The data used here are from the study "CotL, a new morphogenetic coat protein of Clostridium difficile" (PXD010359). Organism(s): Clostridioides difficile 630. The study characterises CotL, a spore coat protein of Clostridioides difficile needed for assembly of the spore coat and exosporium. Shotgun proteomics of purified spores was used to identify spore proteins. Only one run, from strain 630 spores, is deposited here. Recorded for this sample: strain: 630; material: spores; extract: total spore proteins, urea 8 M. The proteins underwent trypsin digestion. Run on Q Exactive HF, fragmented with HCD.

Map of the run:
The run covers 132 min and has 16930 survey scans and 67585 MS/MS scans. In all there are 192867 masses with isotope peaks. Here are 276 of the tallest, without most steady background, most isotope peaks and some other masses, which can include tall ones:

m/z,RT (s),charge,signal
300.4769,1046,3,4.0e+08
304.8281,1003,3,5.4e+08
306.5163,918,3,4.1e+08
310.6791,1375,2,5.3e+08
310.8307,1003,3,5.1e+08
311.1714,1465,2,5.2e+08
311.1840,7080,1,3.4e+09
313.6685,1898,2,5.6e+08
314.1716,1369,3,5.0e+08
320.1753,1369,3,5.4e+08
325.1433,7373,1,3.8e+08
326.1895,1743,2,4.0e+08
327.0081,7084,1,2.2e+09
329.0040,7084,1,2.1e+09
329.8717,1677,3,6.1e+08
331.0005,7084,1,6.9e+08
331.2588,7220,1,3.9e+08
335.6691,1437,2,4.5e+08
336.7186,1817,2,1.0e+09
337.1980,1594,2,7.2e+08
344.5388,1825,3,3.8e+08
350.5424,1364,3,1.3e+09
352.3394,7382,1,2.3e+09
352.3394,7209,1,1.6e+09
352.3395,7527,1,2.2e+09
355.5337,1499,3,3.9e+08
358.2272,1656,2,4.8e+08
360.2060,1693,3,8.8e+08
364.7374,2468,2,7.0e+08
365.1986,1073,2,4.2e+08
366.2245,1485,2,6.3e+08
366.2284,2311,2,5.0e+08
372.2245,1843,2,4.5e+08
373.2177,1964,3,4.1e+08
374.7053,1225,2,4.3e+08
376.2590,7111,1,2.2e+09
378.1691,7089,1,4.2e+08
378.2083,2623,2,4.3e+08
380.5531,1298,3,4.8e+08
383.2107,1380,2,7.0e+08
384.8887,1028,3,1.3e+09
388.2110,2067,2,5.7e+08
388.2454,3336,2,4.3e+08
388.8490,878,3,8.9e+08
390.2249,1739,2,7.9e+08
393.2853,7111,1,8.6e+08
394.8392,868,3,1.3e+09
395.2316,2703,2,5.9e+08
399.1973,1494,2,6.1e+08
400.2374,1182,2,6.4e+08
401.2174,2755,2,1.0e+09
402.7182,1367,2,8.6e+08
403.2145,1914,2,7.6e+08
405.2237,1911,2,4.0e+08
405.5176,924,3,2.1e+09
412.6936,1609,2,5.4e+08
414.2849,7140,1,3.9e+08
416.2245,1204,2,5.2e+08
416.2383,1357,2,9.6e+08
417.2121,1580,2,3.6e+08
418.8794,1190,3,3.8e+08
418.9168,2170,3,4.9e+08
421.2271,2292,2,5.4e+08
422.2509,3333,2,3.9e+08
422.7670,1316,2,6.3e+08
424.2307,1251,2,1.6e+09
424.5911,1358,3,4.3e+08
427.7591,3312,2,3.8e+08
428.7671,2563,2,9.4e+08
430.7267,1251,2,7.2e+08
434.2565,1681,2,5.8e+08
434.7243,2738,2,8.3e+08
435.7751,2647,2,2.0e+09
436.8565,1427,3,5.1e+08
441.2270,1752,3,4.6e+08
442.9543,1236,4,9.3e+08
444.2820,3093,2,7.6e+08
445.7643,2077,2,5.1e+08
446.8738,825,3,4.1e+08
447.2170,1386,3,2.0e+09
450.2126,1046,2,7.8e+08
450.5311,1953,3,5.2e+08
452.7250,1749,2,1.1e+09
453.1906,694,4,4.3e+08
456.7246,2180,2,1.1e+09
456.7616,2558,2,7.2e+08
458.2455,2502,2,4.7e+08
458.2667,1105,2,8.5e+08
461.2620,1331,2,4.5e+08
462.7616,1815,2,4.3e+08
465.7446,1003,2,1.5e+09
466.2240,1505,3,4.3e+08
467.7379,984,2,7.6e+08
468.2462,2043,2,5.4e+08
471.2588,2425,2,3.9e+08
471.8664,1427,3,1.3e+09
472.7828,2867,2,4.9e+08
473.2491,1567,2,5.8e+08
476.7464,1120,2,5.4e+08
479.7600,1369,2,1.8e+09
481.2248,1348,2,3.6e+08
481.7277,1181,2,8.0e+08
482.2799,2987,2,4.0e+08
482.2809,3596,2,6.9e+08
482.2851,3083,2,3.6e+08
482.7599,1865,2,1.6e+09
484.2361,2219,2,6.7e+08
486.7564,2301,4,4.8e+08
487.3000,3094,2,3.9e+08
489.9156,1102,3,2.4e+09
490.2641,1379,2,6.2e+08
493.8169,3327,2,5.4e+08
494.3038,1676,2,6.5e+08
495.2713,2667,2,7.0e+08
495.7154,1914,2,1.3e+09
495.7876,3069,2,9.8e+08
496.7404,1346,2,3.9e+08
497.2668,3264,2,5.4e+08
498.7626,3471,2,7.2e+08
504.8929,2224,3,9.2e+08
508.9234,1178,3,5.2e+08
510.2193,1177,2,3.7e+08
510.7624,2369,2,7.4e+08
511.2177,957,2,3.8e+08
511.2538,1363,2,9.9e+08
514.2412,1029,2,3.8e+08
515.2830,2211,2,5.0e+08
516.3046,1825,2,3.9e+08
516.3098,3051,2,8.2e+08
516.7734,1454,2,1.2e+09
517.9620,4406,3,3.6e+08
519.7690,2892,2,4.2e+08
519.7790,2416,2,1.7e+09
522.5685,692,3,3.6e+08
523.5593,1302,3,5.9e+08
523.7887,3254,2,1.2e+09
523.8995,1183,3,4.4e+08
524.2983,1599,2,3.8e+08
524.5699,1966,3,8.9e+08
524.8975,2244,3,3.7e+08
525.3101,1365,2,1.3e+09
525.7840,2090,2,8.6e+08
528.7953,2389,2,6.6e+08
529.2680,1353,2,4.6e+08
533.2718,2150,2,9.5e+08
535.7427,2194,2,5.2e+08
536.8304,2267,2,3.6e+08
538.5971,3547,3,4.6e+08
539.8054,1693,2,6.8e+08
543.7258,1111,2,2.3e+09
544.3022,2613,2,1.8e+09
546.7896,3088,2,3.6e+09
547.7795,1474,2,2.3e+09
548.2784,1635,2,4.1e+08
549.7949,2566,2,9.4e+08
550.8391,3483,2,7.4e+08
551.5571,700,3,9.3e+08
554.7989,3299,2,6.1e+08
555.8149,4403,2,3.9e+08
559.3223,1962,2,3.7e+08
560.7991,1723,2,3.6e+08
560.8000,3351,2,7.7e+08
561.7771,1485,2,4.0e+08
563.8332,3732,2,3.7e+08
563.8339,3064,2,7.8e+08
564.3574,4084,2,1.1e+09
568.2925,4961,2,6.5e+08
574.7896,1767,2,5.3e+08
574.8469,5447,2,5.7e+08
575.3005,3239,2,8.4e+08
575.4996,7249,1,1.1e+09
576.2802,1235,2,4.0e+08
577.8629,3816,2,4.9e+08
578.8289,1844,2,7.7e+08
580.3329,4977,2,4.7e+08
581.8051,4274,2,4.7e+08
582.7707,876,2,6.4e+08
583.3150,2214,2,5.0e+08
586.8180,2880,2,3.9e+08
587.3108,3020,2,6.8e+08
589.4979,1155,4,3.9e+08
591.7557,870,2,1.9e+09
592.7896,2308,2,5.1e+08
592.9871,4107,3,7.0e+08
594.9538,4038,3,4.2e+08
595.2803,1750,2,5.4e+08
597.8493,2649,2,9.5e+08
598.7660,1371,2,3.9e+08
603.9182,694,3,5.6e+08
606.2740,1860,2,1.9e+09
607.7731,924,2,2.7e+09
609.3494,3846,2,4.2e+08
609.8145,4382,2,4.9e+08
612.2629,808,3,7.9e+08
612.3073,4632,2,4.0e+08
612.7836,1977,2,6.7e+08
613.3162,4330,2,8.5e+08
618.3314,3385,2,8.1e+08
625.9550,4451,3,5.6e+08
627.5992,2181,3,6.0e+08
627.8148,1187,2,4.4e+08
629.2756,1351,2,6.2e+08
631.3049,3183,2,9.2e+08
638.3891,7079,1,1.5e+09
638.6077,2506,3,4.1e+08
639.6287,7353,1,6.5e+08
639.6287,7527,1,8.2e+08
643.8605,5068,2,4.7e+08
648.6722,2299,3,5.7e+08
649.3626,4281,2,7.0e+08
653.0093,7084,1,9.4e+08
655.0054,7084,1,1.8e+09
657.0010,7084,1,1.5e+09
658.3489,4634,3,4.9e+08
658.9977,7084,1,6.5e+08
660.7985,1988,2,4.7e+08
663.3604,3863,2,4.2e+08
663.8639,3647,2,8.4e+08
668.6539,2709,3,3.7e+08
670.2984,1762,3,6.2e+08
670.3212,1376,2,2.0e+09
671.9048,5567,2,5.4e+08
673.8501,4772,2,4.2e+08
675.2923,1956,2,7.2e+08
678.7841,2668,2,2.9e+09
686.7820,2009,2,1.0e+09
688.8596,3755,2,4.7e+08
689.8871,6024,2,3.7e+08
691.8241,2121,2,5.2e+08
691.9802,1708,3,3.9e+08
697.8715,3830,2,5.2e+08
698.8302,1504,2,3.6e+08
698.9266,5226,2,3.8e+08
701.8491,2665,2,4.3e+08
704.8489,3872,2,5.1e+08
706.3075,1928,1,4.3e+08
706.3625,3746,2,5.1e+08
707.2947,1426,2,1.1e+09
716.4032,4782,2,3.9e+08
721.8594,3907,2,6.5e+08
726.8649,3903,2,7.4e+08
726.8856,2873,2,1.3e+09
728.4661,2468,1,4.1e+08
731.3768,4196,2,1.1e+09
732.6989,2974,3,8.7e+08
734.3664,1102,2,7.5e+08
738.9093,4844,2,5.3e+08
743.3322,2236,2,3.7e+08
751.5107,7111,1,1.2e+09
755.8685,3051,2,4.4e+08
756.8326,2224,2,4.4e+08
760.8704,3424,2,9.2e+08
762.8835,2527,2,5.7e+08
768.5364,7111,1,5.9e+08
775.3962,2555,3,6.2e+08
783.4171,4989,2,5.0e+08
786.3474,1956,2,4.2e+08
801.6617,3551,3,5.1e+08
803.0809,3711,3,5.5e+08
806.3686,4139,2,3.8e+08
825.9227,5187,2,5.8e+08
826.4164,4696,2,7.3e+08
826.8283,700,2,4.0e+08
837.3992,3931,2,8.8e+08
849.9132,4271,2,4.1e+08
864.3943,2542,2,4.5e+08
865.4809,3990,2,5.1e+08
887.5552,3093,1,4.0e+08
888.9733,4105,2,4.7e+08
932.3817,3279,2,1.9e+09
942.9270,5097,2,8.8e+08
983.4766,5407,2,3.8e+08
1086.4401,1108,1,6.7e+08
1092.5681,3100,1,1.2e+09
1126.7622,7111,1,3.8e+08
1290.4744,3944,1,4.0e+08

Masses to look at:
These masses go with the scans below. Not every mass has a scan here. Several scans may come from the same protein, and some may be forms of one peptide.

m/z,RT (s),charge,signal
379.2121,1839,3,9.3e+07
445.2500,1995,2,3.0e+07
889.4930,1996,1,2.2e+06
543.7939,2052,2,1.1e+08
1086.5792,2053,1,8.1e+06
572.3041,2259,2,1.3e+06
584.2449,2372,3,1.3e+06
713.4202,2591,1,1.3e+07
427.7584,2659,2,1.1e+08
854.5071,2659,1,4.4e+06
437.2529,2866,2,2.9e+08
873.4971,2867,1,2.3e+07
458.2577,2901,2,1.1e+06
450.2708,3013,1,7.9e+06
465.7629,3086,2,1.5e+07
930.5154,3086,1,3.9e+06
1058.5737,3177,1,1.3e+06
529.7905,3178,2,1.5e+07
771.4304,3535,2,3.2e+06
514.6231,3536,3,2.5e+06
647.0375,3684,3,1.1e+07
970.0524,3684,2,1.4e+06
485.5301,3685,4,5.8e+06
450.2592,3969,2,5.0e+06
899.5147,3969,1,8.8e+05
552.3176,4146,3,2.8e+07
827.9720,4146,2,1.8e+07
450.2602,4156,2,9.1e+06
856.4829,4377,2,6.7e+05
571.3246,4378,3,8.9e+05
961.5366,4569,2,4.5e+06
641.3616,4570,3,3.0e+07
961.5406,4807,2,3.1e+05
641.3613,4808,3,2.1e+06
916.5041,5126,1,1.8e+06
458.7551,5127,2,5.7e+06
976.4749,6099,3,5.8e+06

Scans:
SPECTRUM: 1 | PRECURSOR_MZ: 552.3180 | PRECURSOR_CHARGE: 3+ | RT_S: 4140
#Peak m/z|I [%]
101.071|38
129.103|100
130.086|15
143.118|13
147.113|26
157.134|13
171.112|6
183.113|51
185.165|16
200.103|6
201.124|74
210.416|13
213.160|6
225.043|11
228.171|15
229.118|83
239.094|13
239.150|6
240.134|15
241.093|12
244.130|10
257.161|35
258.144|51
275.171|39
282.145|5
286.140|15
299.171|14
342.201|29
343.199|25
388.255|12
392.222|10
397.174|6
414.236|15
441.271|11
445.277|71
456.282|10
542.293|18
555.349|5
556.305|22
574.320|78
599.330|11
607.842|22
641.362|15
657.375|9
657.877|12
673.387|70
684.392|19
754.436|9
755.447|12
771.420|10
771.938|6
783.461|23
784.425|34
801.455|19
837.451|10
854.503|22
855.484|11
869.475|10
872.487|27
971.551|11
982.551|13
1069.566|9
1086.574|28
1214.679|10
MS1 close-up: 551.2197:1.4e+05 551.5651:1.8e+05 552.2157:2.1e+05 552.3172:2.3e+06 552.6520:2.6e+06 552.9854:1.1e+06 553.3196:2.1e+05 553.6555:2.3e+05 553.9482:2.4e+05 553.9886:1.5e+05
Putative peptide: LDIVKDVAQVEGIQK
How sure: confident
Peak assignments: 147.113: y1; 275.171: y2; 388.255: y3; 445.277: y4; 574.320: y5; 673.387: y6; 872.487: y8; 971.551: y9; 1086.574: y10; 1214.679: y11; 607.842: y11++; 657.375: y12++; 229.118: b2; 342.201: b3; 441.271: b4; 684.392: b6; 783.461: b7; 854.503: b8; 982.551: b9; 129.103: y1-H2O; 130.086: y1-NH3; 257.161: y2-H2O; 258.144: y2-NH3; 556.305: y5-H2O; 784.425: y7-NH3; 392.222: y7-H2O++; 599.330: y11-NH3++; 201.124: a2; 143.118: int(VA-CO); 171.112: int(VA); 185.165: int(IV-CO); 200.103: int(AQ); 213.160: int(IV); 228.171: int(VK); 244.130: int(KD); 286.140: int(DVA); 299.171: int(VAQ); 343.199: int(VKD); 414.236: int(KDVA); 456.282: int(DIVK); 101.071: imm(Q); 657.877: y12++ iso1

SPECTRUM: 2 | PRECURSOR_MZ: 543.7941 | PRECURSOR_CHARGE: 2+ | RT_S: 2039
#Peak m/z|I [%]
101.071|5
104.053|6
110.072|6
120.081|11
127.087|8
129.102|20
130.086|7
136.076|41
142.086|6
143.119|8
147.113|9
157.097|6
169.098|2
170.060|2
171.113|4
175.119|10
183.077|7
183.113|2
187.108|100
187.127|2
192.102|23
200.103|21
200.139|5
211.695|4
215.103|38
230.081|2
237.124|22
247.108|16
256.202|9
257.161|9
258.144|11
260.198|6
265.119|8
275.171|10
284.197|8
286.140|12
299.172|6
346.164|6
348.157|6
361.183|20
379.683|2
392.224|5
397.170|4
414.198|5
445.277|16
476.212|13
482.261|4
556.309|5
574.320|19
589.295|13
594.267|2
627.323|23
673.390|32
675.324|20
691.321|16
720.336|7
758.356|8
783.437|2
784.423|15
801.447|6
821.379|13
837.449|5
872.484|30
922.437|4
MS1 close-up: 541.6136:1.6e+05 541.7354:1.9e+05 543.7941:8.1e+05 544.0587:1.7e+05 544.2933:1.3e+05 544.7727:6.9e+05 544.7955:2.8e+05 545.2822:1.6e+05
Relative to scan 1, the neutral mass is about 568.36 Da lighter. Recurring here: scan 1's y1, y2, y4, y5, y6 and y8. Moved by the same mass: that scan's b7 to 215.103 (b2 here), b8 to 286.140 (b3 here), b9 to 414.198 (b4 here).
Putative peptide: DVAQVEGIQK
How sure: confident
Peak assignments: 147.113: y1; 275.171: y2; 445.277: y4; 574.320: y5; 673.390: y6; 801.447: y7; 872.484: y8; 215.103: b2; 286.140: b3; 414.198: b4; 129.102: y1-H2O; 130.086: y1-NH3; 257.161: y2-H2O; 556.309: y5-H2O; 783.437: y7-H2O; 784.423: y7-NH3; 392.224: y7-H2O++; 397.170: b4-NH3; 187.108: a2; 258.144: a3; 143.119: int(VA-CO); 171.113: int(VA); 200.103: int(AQ); 299.172: int(VAQ); 101.071: imm(Q)

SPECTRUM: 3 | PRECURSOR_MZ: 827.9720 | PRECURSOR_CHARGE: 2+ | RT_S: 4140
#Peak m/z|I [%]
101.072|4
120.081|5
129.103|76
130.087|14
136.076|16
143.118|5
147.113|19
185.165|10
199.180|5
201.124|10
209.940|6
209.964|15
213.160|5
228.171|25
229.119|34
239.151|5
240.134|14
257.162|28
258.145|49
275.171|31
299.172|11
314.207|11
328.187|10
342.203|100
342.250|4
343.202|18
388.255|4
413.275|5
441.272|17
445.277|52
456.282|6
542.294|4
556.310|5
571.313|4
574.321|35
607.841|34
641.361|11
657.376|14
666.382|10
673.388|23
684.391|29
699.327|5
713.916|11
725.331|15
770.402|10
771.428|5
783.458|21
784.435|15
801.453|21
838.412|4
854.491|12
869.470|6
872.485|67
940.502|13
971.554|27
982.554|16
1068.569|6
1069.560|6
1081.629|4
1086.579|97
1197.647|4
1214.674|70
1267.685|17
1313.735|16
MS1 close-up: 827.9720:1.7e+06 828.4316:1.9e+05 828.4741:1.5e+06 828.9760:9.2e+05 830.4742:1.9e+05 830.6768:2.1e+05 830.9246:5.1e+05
The same neutral mass as scan 1, in a different charge state and at about the same time. Shared peaks include that scan's y5, y6, y8, y9, y10, y11, y11++ and y12++.
Putative peptide: LDIVKDVAQVEGIQK
How sure: confident
Peak assignments: 147.113: y1; 275.171: y2; 388.255: y3; 445.277: y4; 574.321: y5; 673.388: y6; 801.453: y7; 872.485: y8; 971.554: y9; 1086.579: y10; 1214.674: y11; 607.841: y11++; 1313.735: y12; 657.376: y12++; 713.916: y13++; 771.428: y14++; 229.119: b2; 342.203: b3; 441.272: b4; 684.391: b6; 783.458: b7; 854.491: b8; 982.554: b9; 1081.629: b10; 1267.685: b12; 129.103: y1-H2O; 130.087: y1-NH3; 257.162: y2-H2O; 258.145: y2-NH3; 556.310: y5-H2O; 1068.569: y10-H2O; 1069.560: y10-NH3; 1197.647: y11-NH3; 666.382: b6-H2O; 201.124: a2; 314.207: a3; 413.275: a4; 185.165: int(IV-CO); 213.160: int(IV); 228.171: int(VK); 299.172: int(VAQ); 328.187: int(DIV); 456.282: int(DIVK); 101.072: imm(Q)

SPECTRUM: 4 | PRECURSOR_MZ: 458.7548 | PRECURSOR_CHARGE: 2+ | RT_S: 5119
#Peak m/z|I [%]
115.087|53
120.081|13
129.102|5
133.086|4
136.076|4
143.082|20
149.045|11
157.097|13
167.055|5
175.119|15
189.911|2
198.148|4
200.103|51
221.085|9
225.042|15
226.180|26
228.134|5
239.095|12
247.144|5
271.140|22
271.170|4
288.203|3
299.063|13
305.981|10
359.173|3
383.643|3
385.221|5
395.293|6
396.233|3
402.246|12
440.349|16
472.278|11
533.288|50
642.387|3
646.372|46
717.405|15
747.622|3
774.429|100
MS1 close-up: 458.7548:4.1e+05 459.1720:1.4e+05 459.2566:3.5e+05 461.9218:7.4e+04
Putative peptide: [Carbamyl]-VGALMNIR
How sure: probable
Peak assignments: 175.119: y1; 288.203: y2; 402.246: y3; 533.288: y4; 646.372: y5; 717.405: y6; 774.429: y7; 143.082: b1; 200.103: b2; 271.140: b3; 385.221: y3-NH3; 115.087: a1; 228.134: int(NI); 359.173: int(LMN)

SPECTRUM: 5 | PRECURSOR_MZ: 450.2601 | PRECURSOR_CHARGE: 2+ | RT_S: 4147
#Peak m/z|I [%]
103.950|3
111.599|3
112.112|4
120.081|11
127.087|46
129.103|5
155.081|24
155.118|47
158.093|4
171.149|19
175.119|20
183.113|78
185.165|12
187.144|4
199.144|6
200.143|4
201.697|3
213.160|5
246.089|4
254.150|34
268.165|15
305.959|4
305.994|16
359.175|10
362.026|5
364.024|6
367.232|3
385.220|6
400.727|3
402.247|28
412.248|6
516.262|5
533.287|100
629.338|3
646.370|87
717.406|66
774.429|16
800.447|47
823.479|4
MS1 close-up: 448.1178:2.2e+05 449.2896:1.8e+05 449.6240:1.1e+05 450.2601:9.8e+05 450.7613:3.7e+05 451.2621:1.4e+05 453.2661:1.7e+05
Compared with scan 4, this peptide measures about 16.99 Da lighter. Shared peaks include that scan's y1, y3, y4, y5, y6 and y7. Moved by the same mass: that scan's b2 to 183.113, b3 to 254.150.
Putative peptide: [Delta:H(2)C(2)]-VGALMNIR
How sure: likely
Peak assignments: 175.119: y1; 402.247: y3; 533.287: y4; 646.370: y5; 717.406: y6; 774.429: y7; 183.113: b2; 254.150: b3; 367.232: b4; 158.093: y1-NH3; 385.220: y3-NH3; 516.262: y4-NH3; 629.338: y5-NH3; 155.118: a2; 246.089: int(MN); 359.175: int(LMN)

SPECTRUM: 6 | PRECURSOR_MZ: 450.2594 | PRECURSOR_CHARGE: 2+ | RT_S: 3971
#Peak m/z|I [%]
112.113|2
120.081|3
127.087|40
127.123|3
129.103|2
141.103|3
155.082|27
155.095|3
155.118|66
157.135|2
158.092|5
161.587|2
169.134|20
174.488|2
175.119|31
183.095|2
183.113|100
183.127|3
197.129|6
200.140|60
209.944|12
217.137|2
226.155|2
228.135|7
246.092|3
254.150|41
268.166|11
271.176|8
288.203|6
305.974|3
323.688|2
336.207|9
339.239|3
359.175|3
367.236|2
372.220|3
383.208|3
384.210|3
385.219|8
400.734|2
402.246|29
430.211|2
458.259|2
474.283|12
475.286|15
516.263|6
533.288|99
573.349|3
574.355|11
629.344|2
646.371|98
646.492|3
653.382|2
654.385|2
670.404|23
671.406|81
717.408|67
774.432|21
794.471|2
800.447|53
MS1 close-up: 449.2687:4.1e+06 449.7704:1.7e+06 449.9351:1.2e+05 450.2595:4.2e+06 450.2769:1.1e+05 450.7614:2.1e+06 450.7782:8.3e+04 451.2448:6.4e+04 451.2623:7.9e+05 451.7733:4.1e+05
Relative to scan 4, the neutral mass is about 16.99 Da lighter. The peaks in common include scan 4's y1, y2, y3, y4, y5, y6 and y7. Moved by the same mass: scan 4's b2 to 183.113, b3 to 254.150.
Putative peptide: [Delta:H(2)C(2)]-VGALMNIR
How sure: probable
Peak assignments: 175.119: y1; 288.203: y2; 402.246: y3; 533.288: y4; 646.371: y5; 323.688: y5++; 717.408: y6; 774.432: y7; 183.113: b2; 254.150: b3; 367.236: b4; 158.092: y1-NH3; 271.176: y2-NH3; 385.219: y3-NH3; 516.263: y4-NH3; 629.344: y5-NH3; 155.118: a2; 226.155: a3; 339.239: a4; 200.140: int(NI-CO); 228.135: int(NI); 246.092: int(MN); 359.175: int(LMN); 430.211: int(ALMN)

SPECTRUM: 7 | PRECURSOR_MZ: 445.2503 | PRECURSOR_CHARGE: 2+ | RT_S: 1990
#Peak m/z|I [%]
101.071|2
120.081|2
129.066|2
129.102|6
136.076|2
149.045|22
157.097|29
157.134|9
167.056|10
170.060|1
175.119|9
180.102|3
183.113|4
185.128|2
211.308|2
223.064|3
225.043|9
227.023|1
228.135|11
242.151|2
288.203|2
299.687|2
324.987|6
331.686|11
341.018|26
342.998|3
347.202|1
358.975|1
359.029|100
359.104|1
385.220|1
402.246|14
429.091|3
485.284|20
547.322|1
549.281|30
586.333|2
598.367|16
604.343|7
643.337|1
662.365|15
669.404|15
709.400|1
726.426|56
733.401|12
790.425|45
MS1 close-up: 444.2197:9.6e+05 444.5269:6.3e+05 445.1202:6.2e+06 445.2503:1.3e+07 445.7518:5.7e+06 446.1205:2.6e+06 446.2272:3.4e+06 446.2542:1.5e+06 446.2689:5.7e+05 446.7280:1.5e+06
Against scan 6, the neutral mass is about 10.02 Da lighter. The peaks in common include that scan's y1, y2 and y3.
Putative peptide: VGALM[Oxidation]NIR
How sure: confident
Peak assignments: 175.119: y1; 288.203: y2; 402.246: y3; 549.281: y4; 662.365: y5; 331.686: y5++; 733.401: y6; 790.425: y7; 157.097: b2; 228.135: b3; 385.220: y3-NH3; 485.284: y4-CH4SO; 598.367: y5-CH4SO; 299.687: y5-CH4SO++; 669.404: y6-CH4SO; 726.426: y7-CH4SO; 129.102: a2; 242.151: int(GAL)

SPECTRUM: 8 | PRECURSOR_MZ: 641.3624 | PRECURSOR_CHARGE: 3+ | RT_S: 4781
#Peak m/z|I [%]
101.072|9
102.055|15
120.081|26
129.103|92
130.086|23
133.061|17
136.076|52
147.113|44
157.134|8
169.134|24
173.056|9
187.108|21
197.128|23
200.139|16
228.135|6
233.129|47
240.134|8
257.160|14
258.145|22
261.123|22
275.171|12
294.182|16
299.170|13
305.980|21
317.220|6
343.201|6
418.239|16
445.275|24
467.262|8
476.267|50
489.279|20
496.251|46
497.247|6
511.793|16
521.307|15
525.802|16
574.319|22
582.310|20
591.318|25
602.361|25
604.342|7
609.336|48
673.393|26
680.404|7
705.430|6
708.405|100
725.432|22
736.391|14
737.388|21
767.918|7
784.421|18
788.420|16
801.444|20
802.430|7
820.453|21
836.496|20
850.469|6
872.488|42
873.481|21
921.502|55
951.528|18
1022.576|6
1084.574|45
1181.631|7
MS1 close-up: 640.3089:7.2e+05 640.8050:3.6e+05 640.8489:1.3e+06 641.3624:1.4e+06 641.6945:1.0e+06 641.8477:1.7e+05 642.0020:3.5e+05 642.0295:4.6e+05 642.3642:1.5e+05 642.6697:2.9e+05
Against scan 1, the neutral mass is about 267.13 Da heavier. The peaks in common include that scan's y1, y2, y4, y5, y6 and y8. Moved by the same mass: scan 1's b2 to 496.251 (b4 here), b3 to 609.336 (b5 here), b4 to 708.405 (b6 here), b6 to 951.528 (b8 here).
Putative peptide: [Gln->pyro-Glu]-QRLDIVKDVAQVEGIQK
How sure: confident
Peak assignments: 147.113: y1; 275.171: y2; 445.275: y4; 574.319: y5; 673.393: y6; 801.444: y7; 872.488: y8; 496.251: b4; 609.336: b5; 708.405: b6; 836.496: b7; 951.528: b8; 476.267: b8++; 525.802: b9++; 767.918: b14++; 129.103: y1-H2O; 130.086: y1-NH3; 257.160: y2-H2O; 258.145: y2-NH3; 784.421: y7-NH3; 467.262: b8-H2O++; 680.404: a6; 200.139: int(QV-CO); 228.135: int(QV); 299.170: int(VAQ); 343.201: int(VKD); 101.072: imm(Q); 102.055: imm(E)
Apparently also in the isolation window: VPYTDAINIFK [z=2] - 197.128: b2; 294.182: y2; 521.307: y4; 705.430: y6; 820.453: y7; 921.502: y8; 1084.574: y9

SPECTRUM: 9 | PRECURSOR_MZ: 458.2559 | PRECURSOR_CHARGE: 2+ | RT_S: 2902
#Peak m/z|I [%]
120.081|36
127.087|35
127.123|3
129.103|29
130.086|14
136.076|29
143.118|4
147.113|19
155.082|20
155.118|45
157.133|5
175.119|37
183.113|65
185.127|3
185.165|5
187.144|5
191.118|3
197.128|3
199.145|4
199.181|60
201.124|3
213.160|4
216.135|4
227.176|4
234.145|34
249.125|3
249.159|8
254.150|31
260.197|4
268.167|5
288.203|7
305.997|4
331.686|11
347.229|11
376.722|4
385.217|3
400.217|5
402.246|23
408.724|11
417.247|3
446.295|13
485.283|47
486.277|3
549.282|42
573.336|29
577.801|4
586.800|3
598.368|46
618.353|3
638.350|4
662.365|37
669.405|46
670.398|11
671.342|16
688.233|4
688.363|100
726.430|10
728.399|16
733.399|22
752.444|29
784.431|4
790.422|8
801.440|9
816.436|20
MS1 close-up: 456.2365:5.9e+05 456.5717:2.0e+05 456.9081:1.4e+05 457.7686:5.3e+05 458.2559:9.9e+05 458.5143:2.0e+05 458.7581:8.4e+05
Relative to scan 6, this peptide measures about 15.99 Da heavier. Recurring here: scan 6's b2, b3, y1, y2 and y3. Shifted by that mass, divided by the ion's charge: that scan's y4 to 549.282, y5 to 662.365, y5++ to 331.686, y6 to 733.399, y7 to 790.422.
Putative peptide: [Delta:H(2)C(2)]-VGALM[Oxidation]NIR
How sure: likely
Peak assignments: 175.119: y1; 288.203: y2; 402.246: y3; 549.282: y4; 662.365: y5; 331.686: y5++; 733.399: y6; 790.422: y7; 183.113: b2; 254.150: b3; 385.217: y3-NH3; 485.283: y4-CH4SO; 598.368: y5-CH4SO; 669.405: y6-CH4SO; 726.430: y7-CH4SO; 155.118: a2

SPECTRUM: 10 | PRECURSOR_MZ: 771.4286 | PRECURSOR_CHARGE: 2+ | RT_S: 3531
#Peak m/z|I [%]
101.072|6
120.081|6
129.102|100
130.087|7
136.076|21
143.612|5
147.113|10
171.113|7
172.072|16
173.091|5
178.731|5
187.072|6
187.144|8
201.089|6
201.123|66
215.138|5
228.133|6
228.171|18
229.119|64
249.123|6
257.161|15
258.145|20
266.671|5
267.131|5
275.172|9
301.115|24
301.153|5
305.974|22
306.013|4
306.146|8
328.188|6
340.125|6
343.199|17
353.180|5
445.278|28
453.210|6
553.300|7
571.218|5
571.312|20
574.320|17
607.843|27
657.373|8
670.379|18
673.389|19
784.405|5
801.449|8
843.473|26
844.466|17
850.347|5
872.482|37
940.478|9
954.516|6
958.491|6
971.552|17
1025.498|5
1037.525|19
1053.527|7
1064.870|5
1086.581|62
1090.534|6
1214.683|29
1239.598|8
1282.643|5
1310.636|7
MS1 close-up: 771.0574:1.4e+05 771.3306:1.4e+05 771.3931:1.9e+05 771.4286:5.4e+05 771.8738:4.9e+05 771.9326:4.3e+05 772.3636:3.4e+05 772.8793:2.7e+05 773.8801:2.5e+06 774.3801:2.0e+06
Against scan 3, this peptide measures about 113.09 Da lighter. Shared peaks include that scan's y6, y7, y8, y9, y10, y11, y11++ and y12++. Moved by the same mass: that scan's b3 to 229.119 (b2 here), b4 to 328.188 (b3 here), b6 to 571.312 (b5 here), b7 to 670.379 (b6 here).
Putative peptide: DIVKDVAQVEGIQK
How sure: confident
Peak assignments: 147.113: y1; 275.172: y2; 445.278: y4; 574.320: y5; 673.389: y6; 801.449: y7; 872.482: y8; 971.552: y9; 1086.581: y10; 1214.683: y11; 607.843: y11++; 657.373: y12++; 229.119: b2; 328.188: b3; 571.312: b5; 670.379: b6; 129.102: y1-H2O; 130.087: y1-NH3; 257.161: y2-H2O; 258.145: y2-NH3; 553.300: b5-H2O; 201.123: a2; 171.113: int(VA); 187.072: int(EG); 228.133: int(QV); 228.171: int(VK); 343.199: int(VKD); 101.072: imm(Q)

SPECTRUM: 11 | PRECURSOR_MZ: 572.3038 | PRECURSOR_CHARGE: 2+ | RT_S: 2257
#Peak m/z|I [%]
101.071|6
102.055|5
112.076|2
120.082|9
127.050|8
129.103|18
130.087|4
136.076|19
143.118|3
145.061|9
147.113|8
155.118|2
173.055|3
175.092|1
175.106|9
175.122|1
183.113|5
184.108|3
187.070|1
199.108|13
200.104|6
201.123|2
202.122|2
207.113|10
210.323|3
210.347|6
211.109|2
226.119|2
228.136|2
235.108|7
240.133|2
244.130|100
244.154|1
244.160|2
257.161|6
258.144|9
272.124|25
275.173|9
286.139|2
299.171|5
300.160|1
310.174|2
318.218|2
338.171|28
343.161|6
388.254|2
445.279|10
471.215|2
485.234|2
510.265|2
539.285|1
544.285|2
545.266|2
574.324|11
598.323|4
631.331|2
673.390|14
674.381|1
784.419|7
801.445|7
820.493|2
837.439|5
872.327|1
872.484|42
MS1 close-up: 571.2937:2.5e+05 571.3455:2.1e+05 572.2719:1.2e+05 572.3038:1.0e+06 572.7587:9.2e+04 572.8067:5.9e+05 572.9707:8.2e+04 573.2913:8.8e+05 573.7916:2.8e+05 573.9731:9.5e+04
Against scan 2, the neutral mass is about 57.02 Da heavier. The peaks in common include that scan's y1, y2, y4, y5, y6, y7 and y8. Shifted by that mass: scan 2's b2 to 272.124, b3 to 343.161, b4 to 471.215.
Putative peptide: [Carbamidomethyl]-DVAQVEGIQK
How sure: likely
Close rivals: D[Carbamidomethyl]VAQVEGIQK - unlikely
The site of the modification is ambiguous.
Peak assignments (first sequence): 147.113: y1; 275.173: y2; 388.254: y3; 445.279: y4; 574.324: y5; 673.390: y6; 801.445: y7; 872.484: y8; 173.055: b1; 272.124: b2; 343.161: b3; 471.215: b4; 129.103: y1-H2O; 130.087: y1-NH3; 257.161: y2-H2O; 258.144: y2-NH3; 784.419: y7-NH3; 145.061: a1; 244.130: a2; 187.070: int(EG); 200.104: int(AQ); 228.136: int(QV); 286.139: int(VEG); 299.171: int(VAQ); 101.071: imm(Q); 102.055: imm(E)

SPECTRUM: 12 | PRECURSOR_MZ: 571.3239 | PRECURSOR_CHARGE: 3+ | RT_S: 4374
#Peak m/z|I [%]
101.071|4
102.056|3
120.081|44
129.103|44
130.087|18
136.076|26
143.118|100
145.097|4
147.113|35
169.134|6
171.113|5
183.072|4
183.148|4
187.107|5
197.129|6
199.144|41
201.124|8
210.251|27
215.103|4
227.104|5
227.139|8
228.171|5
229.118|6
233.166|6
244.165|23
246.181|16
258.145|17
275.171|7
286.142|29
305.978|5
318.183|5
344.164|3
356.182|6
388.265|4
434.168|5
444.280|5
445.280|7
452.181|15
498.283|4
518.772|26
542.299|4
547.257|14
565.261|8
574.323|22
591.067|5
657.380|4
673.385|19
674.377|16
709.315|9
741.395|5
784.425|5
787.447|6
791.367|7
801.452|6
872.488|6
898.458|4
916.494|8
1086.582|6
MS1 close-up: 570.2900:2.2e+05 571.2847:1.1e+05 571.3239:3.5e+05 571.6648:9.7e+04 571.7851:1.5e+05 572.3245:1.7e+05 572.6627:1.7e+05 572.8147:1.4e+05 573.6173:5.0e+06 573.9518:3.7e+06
Against scan 1, the neutral mass is about 57.02 Da heavier. The peaks in common include scan 1's y1, y2, y4, y5, y6, y8, y10 and y12++. Shifted by that mass: that scan's b2 to 286.142.
Putative peptide: [Carbamidomethyl]-LDIVKDVAQVEGIQK
How sure: probable
Peak assignments: 147.113: y1; 275.171: y2; 445.280: y4; 574.323: y5; 673.385: y6; 801.452: y7; 872.488: y8; 1086.582: y10; 657.380: y12++; 171.113: b1; 286.142: b2; 129.103: y1-H2O; 130.087: y1-NH3; 784.425: y7-NH3; 143.118: a1; 258.145: a2; 101.071: imm(Q); 102.056: imm(E)

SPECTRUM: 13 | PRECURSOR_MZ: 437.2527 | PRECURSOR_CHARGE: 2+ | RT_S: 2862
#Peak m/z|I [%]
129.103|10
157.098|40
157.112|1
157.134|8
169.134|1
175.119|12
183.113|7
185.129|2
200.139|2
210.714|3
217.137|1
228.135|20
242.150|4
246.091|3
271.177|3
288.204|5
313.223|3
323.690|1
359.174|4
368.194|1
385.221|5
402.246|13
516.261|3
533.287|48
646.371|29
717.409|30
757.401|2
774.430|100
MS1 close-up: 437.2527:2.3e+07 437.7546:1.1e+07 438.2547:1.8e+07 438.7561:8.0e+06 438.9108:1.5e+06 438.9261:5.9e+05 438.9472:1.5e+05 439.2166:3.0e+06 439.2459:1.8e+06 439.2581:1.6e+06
Relative to scan 7, the neutral mass is about 16.00 Da lighter. Recurring here: that scan's b2, b3, y1, y2 and y3. Moved by the same mass, divided by the ion's charge: that scan's y4 to 533.287, y5 to 646.371, y5++ to 323.690, y6 to 717.409, y7 to 774.430.
Putative peptide: VGALMNIR
How sure: confident
Peak assignments: 175.119: y1; 288.204: y2; 402.246: y3; 533.287: y4; 646.371: y5; 323.690: y5++; 717.409: y6; 774.430: y7; 157.098: b2; 228.135: b3; 271.177: y2-NH3; 385.221: y3-NH3; 516.261: y4-NH3; 757.401: y7-NH3; 129.103: a2; 200.139: a3; 157.134: int(AL-CO); 185.129: int(AL); 242.150: int(GAL); 246.091: int(MN); 359.174: int(LMN)

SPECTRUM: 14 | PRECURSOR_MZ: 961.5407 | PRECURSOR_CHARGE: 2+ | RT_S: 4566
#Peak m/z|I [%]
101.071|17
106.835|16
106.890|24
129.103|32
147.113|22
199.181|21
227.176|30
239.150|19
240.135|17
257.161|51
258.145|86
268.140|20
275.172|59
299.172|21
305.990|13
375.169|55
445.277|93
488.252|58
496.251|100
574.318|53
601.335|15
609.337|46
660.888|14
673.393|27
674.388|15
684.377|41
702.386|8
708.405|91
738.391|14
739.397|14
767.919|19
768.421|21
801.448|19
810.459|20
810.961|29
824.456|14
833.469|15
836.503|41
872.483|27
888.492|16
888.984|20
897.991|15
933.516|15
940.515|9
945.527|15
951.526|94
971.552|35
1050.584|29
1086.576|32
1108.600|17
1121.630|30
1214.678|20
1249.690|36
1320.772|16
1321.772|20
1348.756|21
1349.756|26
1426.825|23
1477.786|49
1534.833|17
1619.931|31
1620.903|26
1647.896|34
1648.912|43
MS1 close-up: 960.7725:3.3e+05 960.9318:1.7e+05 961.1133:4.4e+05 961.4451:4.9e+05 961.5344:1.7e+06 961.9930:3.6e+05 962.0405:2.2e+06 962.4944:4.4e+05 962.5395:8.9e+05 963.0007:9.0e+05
The same neutral mass as scan 8, in a different charge state, but 4 min earlier. Shared peaks include scan 8's b14++, y1, y2, y4, y5, y6, y7 and y8.
Putative peptide: [Gln->pyro-Glu]-QRLDIVKDVAQVEGIQK
How sure: confident
Peak assignments: 147.113: y1; 275.172: y2; 445.277: y4; 574.318: y5; 673.393: y6; 801.448: y7; 872.483: y8; 971.552: y9; 1086.576: y10; 1214.678: y11; 1426.825: y13; 268.140: b2; 496.251: b4; 609.337: b5; 708.405: b6; 836.503: b7; 951.526: b8; 1050.584: b9; 1121.630: b10; 1249.690: b11; 1348.756: b12; 1477.786: b13; 739.397: b13++; 1534.833: b14; 767.919: b14++; 1647.896: b15; 824.456: b15++; 888.492: b16++; 129.103: y1-H2O; 257.161: y2-H2O; 258.145: y2-NH3; 933.516: b8-H2O; 1320.772: a12; 299.172: int(VAQ); 101.071: imm(Q); 768.421: b14++ iso1; 1321.772: a12 iso1; 1349.756: b12 iso1; 1648.912: b15 iso1

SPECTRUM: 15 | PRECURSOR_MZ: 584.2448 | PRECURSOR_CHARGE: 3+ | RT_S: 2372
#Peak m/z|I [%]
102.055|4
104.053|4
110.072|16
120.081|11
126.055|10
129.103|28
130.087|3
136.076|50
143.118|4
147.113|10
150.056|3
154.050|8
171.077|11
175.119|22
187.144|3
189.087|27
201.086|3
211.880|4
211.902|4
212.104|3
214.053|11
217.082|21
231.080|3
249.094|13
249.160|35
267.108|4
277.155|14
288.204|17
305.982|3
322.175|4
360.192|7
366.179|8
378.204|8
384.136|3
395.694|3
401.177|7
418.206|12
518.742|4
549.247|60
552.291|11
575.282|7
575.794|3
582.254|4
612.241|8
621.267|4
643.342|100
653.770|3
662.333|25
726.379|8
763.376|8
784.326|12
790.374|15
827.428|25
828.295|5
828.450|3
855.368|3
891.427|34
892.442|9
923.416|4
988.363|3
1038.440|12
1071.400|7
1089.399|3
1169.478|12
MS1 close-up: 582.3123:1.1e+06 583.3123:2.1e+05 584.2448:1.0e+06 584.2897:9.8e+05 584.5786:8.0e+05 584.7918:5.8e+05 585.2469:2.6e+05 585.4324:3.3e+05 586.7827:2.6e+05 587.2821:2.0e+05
Putative peptide: SEVEHMDC[Carbamidomethyl]TIMNER
How sure: confident
Peak assignments: 175.119: y1; 418.206: y3; 549.247: y4; 662.333: y5; 763.376: y6; 923.416: y7; 1038.440: y8; 1169.478: y9; 653.770: y10++; 217.082: b2; 582.254: b5; 988.363: b8; 1089.399: b9; 401.177: y3-NH3; 1071.400: b9-H2O; 189.087: a2; 366.179: int(VEH); 384.136: int(HMD); 102.055: imm(E); 104.053: imm(M); 110.072: imm(H)

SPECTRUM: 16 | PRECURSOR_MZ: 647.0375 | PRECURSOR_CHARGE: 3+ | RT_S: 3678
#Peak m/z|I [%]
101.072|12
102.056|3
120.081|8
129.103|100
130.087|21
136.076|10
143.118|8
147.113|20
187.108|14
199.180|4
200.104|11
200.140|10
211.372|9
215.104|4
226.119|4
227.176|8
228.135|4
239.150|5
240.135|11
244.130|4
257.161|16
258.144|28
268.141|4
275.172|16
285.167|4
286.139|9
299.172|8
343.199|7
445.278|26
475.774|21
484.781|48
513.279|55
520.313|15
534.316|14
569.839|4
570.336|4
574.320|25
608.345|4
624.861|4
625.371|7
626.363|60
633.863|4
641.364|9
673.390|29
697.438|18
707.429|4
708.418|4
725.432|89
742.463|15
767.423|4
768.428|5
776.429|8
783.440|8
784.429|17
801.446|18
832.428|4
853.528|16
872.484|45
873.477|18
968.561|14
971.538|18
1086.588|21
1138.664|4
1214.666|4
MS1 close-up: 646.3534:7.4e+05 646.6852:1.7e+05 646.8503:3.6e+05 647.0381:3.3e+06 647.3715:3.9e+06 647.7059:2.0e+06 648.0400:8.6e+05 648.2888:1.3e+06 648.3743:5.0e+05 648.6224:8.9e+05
Compared with scan 14, the neutral mass is about 17.02 Da heavier. Recurring here: scan 14's y2, y4, y5, y6, y7, y8, y10 and y11. Moved by the same mass: that scan's b2 to 285.167, b4 to 513.279, b5 to 626.363, b6 to 725.432, b7 to 853.528.
Putative peptide: QRLDIVKDVAQVEGIQK
How sure: confident
Peak assignments: 147.113: y1; 275.172: y2; 445.278: y4; 574.320: y5; 673.390: y6; 801.446: y7; 872.484: y8; 1086.588: y10; 1214.666: y11; 285.167: b2; 513.279: b4; 626.363: b5; 725.432: b6; 853.528: b7; 968.561: b8; 484.781: b8++; 534.316: b9++; 1138.664: b10; 569.839: b10++; 633.863: b11++; 776.429: b14++; 129.103: y1-H2O; 130.087: y1-NH3; 257.161: y2-H2O; 258.144: y2-NH3; 783.440: y7-H2O; 784.429: y7-NH3; 268.141: b2-NH3; 707.429: b6-H2O; 475.774: b8-H2O++; 624.861: b11-H2O++; 767.423: b14-H2O++; 101.072: a1; 697.438: a6; 641.364: p-NH3+++; 187.108: int(DV-CO); 200.104: int(AQ); 200.140: int(QV-CO); 215.104: int(DV); 228.135: int(QV); 244.130: int(KD); 286.139: int(DVA); 299.172: int(VAQ); 343.199: int(VKD); 102.056: imm(E); 570.336: b10++ iso1

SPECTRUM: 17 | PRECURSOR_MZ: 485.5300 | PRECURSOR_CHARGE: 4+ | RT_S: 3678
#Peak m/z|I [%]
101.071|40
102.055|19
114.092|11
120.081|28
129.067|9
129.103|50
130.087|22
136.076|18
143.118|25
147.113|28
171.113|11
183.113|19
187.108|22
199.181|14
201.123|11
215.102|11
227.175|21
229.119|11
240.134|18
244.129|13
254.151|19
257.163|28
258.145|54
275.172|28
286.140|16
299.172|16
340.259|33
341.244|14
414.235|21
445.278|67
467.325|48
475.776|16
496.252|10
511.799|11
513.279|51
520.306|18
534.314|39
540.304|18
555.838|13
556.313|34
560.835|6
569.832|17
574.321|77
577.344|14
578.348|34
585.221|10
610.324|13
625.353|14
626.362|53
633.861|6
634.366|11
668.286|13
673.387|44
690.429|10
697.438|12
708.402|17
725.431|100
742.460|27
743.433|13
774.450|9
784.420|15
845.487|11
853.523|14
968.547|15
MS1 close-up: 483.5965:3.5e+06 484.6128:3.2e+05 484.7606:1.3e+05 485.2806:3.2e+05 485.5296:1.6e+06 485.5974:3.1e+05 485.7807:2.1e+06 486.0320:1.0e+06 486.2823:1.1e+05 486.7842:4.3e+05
Same neutral mass as scan 16, in a different charge state and at about the same time. The peaks in common include scan 16's b9++, b10++, b11++, y1, y2, y4, y5 and y6.
Putative peptide: QRLDIVKDVAQVEGIQK
How sure: confident
Peak assignments: 147.113: y1; 275.172: y2; 445.278: y4; 574.321: y5; 673.387: y6; 513.279: b4; 626.362: b5; 725.431: b6; 853.523: b7; 968.547: b8; 534.314: b9++; 569.832: b10++; 633.861: b11++; 129.103: y1-H2O; 130.087: y1-NH3; 257.163: y2-H2O; 258.145: y2-NH3; 556.313: y5-H2O; 784.420: y7-NH3; 496.252: b4-NH3; 708.402: b6-NH3; 475.776: b8-H2O++; 625.353: b11-NH3++; 101.071: a1; 697.438: a6; 143.118: int(VA-CO); 171.113: int(VA); 187.108: int(DV-CO); 201.123: int(LD-CO); 215.102: int(DV); 229.119: int(LD); 244.129: int(KD); 286.140: int(DVA); 299.172: int(VAQ); 414.235: int(KDVA); 102.055: imm(E)

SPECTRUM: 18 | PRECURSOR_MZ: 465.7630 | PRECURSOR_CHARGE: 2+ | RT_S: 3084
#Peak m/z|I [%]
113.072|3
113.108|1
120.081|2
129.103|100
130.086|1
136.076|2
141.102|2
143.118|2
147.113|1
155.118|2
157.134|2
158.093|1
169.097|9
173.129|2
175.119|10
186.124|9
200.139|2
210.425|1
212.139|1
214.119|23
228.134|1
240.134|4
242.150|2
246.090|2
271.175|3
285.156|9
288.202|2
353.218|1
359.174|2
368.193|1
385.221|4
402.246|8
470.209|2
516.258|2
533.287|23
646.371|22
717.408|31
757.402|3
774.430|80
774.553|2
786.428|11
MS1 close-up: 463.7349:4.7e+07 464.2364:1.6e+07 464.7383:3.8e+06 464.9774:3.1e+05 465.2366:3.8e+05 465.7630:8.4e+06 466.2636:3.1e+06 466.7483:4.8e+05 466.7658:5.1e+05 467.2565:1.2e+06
Compared with scan 13, this peptide measures about 57.02 Da heavier. Shared peaks include scan 13's y1, y2, y3, y4, y5, y6 and y7. Moved by the same mass: scan 13's b2 to 214.119, b3 to 285.156.
Putative peptide: [Carbamidomethyl]-VGALMNIR
How sure: probable
Peak assignments: 175.119: y1; 288.202: y2; 402.246: y3; 533.287: y4; 646.371: y5; 717.408: y6; 774.430: y7; 214.119: b2; 285.156: b3; 158.093: y1-NH3; 271.175: y2-NH3; 385.221: y3-NH3; 516.258: y4-NH3; 757.402: y7-NH3; 129.103: a1; 186.124: a2; 200.139: int(NI-CO); 228.134: int(NI); 242.150: int(GAL); 246.090: int(MN); 359.174: int(LMN)

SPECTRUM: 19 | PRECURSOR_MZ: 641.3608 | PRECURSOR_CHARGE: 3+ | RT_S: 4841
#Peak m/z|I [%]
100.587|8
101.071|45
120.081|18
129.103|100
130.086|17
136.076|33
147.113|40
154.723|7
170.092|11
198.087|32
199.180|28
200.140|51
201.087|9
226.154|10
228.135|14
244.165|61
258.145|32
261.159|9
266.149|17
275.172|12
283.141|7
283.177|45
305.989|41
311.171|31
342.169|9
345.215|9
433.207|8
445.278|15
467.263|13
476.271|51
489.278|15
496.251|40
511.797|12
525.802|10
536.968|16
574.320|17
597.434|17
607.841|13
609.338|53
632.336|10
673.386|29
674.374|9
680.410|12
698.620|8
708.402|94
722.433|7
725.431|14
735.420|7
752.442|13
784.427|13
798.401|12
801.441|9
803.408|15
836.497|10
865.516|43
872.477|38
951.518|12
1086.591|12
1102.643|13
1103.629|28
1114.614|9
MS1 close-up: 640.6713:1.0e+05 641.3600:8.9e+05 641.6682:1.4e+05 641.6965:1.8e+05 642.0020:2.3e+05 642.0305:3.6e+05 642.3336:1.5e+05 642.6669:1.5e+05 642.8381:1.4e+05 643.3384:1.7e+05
The same precursor as scan 8. Recurring here: that scan's b9++, y1, y2, y4, y5, y6, y7 and y8.
Putative peptide: [Gln->pyro-Glu]-QRLDIVKDVAQVEGIQK
How sure: confident
Peak assignments: 147.113: y1; 275.172: y2; 445.278: y4; 574.320: y5; 673.386: y6; 801.441: y7; 872.477: y8; 1086.591: y10; 607.841: y11++; 496.251: b4; 609.338: b5; 708.402: b6; 836.497: b7; 951.518: b8; 476.271: b8++; 525.802: b9++; 129.103: y1-H2O; 130.086: y1-NH3; 258.145: y2-NH3; 784.427: y7-NH3; 467.263: b8-H2O++; 1103.629: b10-H2O; 680.410: a6; 101.071: imm(Q)

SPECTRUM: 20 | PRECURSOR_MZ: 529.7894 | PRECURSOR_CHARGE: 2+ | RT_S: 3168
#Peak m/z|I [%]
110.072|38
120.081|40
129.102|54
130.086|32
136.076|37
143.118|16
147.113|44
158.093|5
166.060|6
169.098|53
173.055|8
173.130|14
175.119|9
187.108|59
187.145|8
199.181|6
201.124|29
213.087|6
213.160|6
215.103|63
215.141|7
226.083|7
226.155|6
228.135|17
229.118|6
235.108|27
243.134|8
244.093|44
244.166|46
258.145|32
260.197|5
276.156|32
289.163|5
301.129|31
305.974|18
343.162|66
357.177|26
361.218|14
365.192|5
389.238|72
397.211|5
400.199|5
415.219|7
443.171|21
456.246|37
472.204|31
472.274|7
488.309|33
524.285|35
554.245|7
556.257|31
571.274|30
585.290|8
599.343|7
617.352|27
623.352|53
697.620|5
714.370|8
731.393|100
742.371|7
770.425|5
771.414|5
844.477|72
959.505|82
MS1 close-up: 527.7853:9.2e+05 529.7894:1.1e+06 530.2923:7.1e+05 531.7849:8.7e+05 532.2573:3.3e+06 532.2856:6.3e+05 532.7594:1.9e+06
Putative peptide: VDINEVIEK
How sure: confident
Peak assignments: 147.113: y1; 276.156: y2; 389.238: y3; 488.309: y4; 617.352: y5; 731.393: y6; 844.477: y7; 959.505: y8; 215.103: b2; 571.274: b5; 129.102: y1-H2O; 130.086: y1-NH3; 258.145: y2-H2O; 599.343: y5-H2O; 714.370: y6-NH3; 554.245: b5-NH3; 187.108: a2; 201.124: int(DI-CO); 213.160: int(VI); 215.141: int(IE-CO); 226.083: int(NE-H2O); 228.135: int(IN); 229.118: int(DI); 243.134: int(IE); 244.093: int(NE); 343.162: int(DIN); 357.177: int(INE); 456.246: int(INEV); 472.204: int(DINE)

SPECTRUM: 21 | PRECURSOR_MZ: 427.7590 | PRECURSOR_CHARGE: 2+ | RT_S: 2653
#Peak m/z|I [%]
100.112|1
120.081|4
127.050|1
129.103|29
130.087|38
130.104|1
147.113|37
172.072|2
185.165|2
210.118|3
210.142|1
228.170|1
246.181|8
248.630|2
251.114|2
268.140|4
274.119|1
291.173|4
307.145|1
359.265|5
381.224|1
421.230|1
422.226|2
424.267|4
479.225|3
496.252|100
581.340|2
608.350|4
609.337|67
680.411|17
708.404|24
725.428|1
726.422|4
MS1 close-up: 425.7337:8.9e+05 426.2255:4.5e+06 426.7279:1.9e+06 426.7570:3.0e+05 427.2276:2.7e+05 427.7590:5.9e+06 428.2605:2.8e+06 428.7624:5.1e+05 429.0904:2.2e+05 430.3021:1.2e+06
Against scan 19, the neutral mass is about 1067.56 Da lighter. Shared peaks include scan 19's b4, b5, b6 and y1.
Putative peptide: [Gln->pyro-Glu]-QRLDIVK
How sure: confident
Peak assignments: 147.113: y1; 246.181: y2; 359.265: y3; 268.140: b2; 381.224: b3; 496.252: b4; 248.630: b4++; 609.337: b5; 708.404: b6; 129.103: y1-H2O; 130.087: y1-NH3; 228.170: y2-H2O; 251.114: b2-NH3; 479.225: b4-NH3; 581.340: a5; 680.411: a6; 130.104: y1-H2O iso1

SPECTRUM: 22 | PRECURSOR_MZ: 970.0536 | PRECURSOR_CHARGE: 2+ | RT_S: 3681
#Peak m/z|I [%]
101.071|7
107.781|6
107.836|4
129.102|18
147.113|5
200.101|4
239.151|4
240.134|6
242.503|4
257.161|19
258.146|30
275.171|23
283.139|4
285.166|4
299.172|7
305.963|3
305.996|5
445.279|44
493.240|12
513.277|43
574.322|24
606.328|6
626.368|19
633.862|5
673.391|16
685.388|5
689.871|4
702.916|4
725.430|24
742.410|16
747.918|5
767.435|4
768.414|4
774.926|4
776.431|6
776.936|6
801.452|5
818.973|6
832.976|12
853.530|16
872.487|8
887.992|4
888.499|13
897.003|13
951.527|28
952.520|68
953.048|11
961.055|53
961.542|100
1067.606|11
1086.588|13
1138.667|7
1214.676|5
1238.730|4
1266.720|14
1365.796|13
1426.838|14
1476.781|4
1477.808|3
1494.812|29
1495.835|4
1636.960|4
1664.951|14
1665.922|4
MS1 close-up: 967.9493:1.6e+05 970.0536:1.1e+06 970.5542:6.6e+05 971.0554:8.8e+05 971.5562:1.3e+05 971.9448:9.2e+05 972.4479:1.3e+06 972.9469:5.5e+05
Same neutral mass as scan 17, in a different charge state and at about the same time. The peaks in common include that scan's b6, b7, b11++, y1, y2, y4, y5 and y6.
Putative peptide: QRLDIVKDVAQVEGIQK
How sure: confident
Peak assignments: 147.113: y1; 275.171: y2; 445.279: y4; 574.322: y5; 673.391: y6; 801.452: y7; 872.487: y8; 1086.588: y10; 1214.676: y11; 1426.838: y13; 285.166: b2; 513.277: b4; 626.368: b5; 725.430: b6; 853.530: b7; 1067.606: b9; 1138.667: b10; 1266.720: b11; 633.862: b11++; 1365.796: b12; 1494.812: b13; 747.918: b13++; 776.431: b14++; 1664.951: b15; 832.976: b15++; 897.003: b16++; 129.102: y1-H2O; 257.161: y2-H2O; 258.146: y2-NH3; 818.973: y15-H2O++; 951.527: b8-NH3; 1477.808: b13-NH3; 767.435: b14-H2O++; 887.992: b16-H2O++; 888.499: b16-NH3++; 101.071: a1; 1238.730: a11; 961.055: p-H2O++; 961.542: p-NH3++; 299.172: int(VAQ); 776.936: b14++ iso1

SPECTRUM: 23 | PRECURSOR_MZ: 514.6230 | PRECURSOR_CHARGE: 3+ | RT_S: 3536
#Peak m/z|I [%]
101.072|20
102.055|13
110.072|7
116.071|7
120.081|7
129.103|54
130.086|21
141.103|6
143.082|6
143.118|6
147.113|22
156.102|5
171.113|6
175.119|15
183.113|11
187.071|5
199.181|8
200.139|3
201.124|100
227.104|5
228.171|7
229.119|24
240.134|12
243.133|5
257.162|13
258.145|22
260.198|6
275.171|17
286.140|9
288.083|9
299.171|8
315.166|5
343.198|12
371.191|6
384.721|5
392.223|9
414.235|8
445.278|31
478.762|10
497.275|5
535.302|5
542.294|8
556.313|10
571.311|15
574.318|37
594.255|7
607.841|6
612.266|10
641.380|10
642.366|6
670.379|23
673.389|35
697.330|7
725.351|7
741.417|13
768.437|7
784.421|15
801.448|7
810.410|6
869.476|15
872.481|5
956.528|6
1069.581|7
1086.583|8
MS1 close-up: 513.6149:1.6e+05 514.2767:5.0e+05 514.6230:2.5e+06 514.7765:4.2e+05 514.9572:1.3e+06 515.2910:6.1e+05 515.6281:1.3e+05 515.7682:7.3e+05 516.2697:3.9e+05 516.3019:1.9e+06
Same neutral mass as scan 10, in a different charge state and at about the same time. The peaks in common include that scan's y2, y4, y5, y6, y7, y8, y10 and y11++.
Putative peptide: DIVKDVAQVEGIQK
How sure: confident
Peak assignments: 147.113: y1; 275.171: y2; 445.278: y4; 574.318: y5; 673.389: y6; 801.448: y7; 872.481: y8; 1086.583: y10; 607.841: y11++; 229.119: b2; 571.311: b5; 670.379: b6; 741.417: b7; 869.476: b8; 129.103: y1-H2O; 130.086: y1-NH3; 257.162: y2-H2O; 258.145: y2-NH3; 556.313: y5-H2O; 784.421: y7-NH3; 392.223: y7-H2O++; 201.124: a2; 143.118: int(VA-CO); 171.113: int(VA); 187.071: int(EG); 228.171: int(VK); 286.140: int(DVA); 299.171: int(VAQ); 343.198: int(VKD); 414.235: int(KDVA); 101.072: imm(Q); 102.055: imm(E)

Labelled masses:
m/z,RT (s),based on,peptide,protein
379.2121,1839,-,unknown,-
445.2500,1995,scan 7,VGALM[Oxidation]NIR,sipL
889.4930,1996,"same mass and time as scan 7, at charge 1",VGALM[Oxidation]NIR,sipL
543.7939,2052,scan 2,DVAQVEGIQK,sipL
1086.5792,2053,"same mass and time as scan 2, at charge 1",DVAQVEGIQK,sipL
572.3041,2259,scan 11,[Carbamidomethyl]-DVAQVEGIQK (site uncertain),sipL
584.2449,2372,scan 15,SEVEHMDC[Carbamidomethyl]TIMNER,sipL
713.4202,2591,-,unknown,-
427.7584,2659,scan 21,[Gln->pyro-Glu]-QRLDIVK,sipL
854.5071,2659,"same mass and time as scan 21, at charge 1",[Gln->pyro-Glu]-QRLDIVK,sipL
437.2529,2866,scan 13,VGALMNIR,sipL
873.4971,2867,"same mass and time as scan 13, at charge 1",VGALMNIR,sipL
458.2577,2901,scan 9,[Delta:H(2)C(2)]-VGALM[Oxidation]NIR (uncertain),"sipL, if the peptide is right"
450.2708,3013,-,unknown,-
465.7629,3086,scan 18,[Carbamidomethyl]-VGALMNIR,sipL
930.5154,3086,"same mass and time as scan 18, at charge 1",[Carbamidomethyl]-VGALMNIR,sipL
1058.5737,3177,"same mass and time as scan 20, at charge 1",VDINEVIEK,sipL
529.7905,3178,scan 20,VDINEVIEK,sipL
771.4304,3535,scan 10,DIVKDVAQVEGIQK,sipL
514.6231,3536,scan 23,DIVKDVAQVEGIQK,sipL
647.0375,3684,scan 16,QRLDIVKDVAQVEGIQK,sipL
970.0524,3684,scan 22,QRLDIVKDVAQVEGIQK,sipL
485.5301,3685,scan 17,QRLDIVKDVAQVEGIQK,sipL
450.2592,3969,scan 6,[Delta:H(2)C(2)]-VGALMNIR,sipL
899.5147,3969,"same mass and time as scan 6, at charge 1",[Delta:H(2)C(2)]-VGALMNIR,sipL
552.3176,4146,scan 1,LDIVKDVAQVEGIQK,sipL
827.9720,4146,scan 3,LDIVKDVAQVEGIQK,sipL
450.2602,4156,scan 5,[Delta:H(2)C(2)]-VGALMNIR (uncertain),"sipL, if the peptide is right"
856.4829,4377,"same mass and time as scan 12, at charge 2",[Carbamidomethyl]-LDIVKDVAQVEGIQK,sipL
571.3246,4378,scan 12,[Carbamidomethyl]-LDIVKDVAQVEGIQK,sipL
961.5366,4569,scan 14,[Gln->pyro-Glu]-QRLDIVKDVAQVEGIQK,sipL
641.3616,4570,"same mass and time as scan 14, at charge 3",[Gln->pyro-Glu]-QRLDIVKDVAQVEGIQK,sipL
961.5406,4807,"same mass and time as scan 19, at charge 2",[Gln->pyro-Glu]-QRLDIVKDVAQVEGIQK,sipL
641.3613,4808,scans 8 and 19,[Gln->pyro-Glu]-QRLDIVKDVAQVEGIQK,sipL
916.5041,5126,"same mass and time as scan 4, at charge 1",[Carbamyl]-VGALMNIR,sipL
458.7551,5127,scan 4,[Carbamyl]-VGALMNIR,sipL
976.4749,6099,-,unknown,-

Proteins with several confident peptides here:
- Scans 1, 2, 3, 4, 6, 7, 8, 10, 11, 12, 13, 14, 15, 16, 17, 18, 19, 20, 21, 22 and 23: 8 peptides of Spore coat protein (sipL, Q181G7). These scans cover residues 85-93, 106-119, 123-130 and 137-153 of its 516 residues. Scans 5 and 9 may belong here too.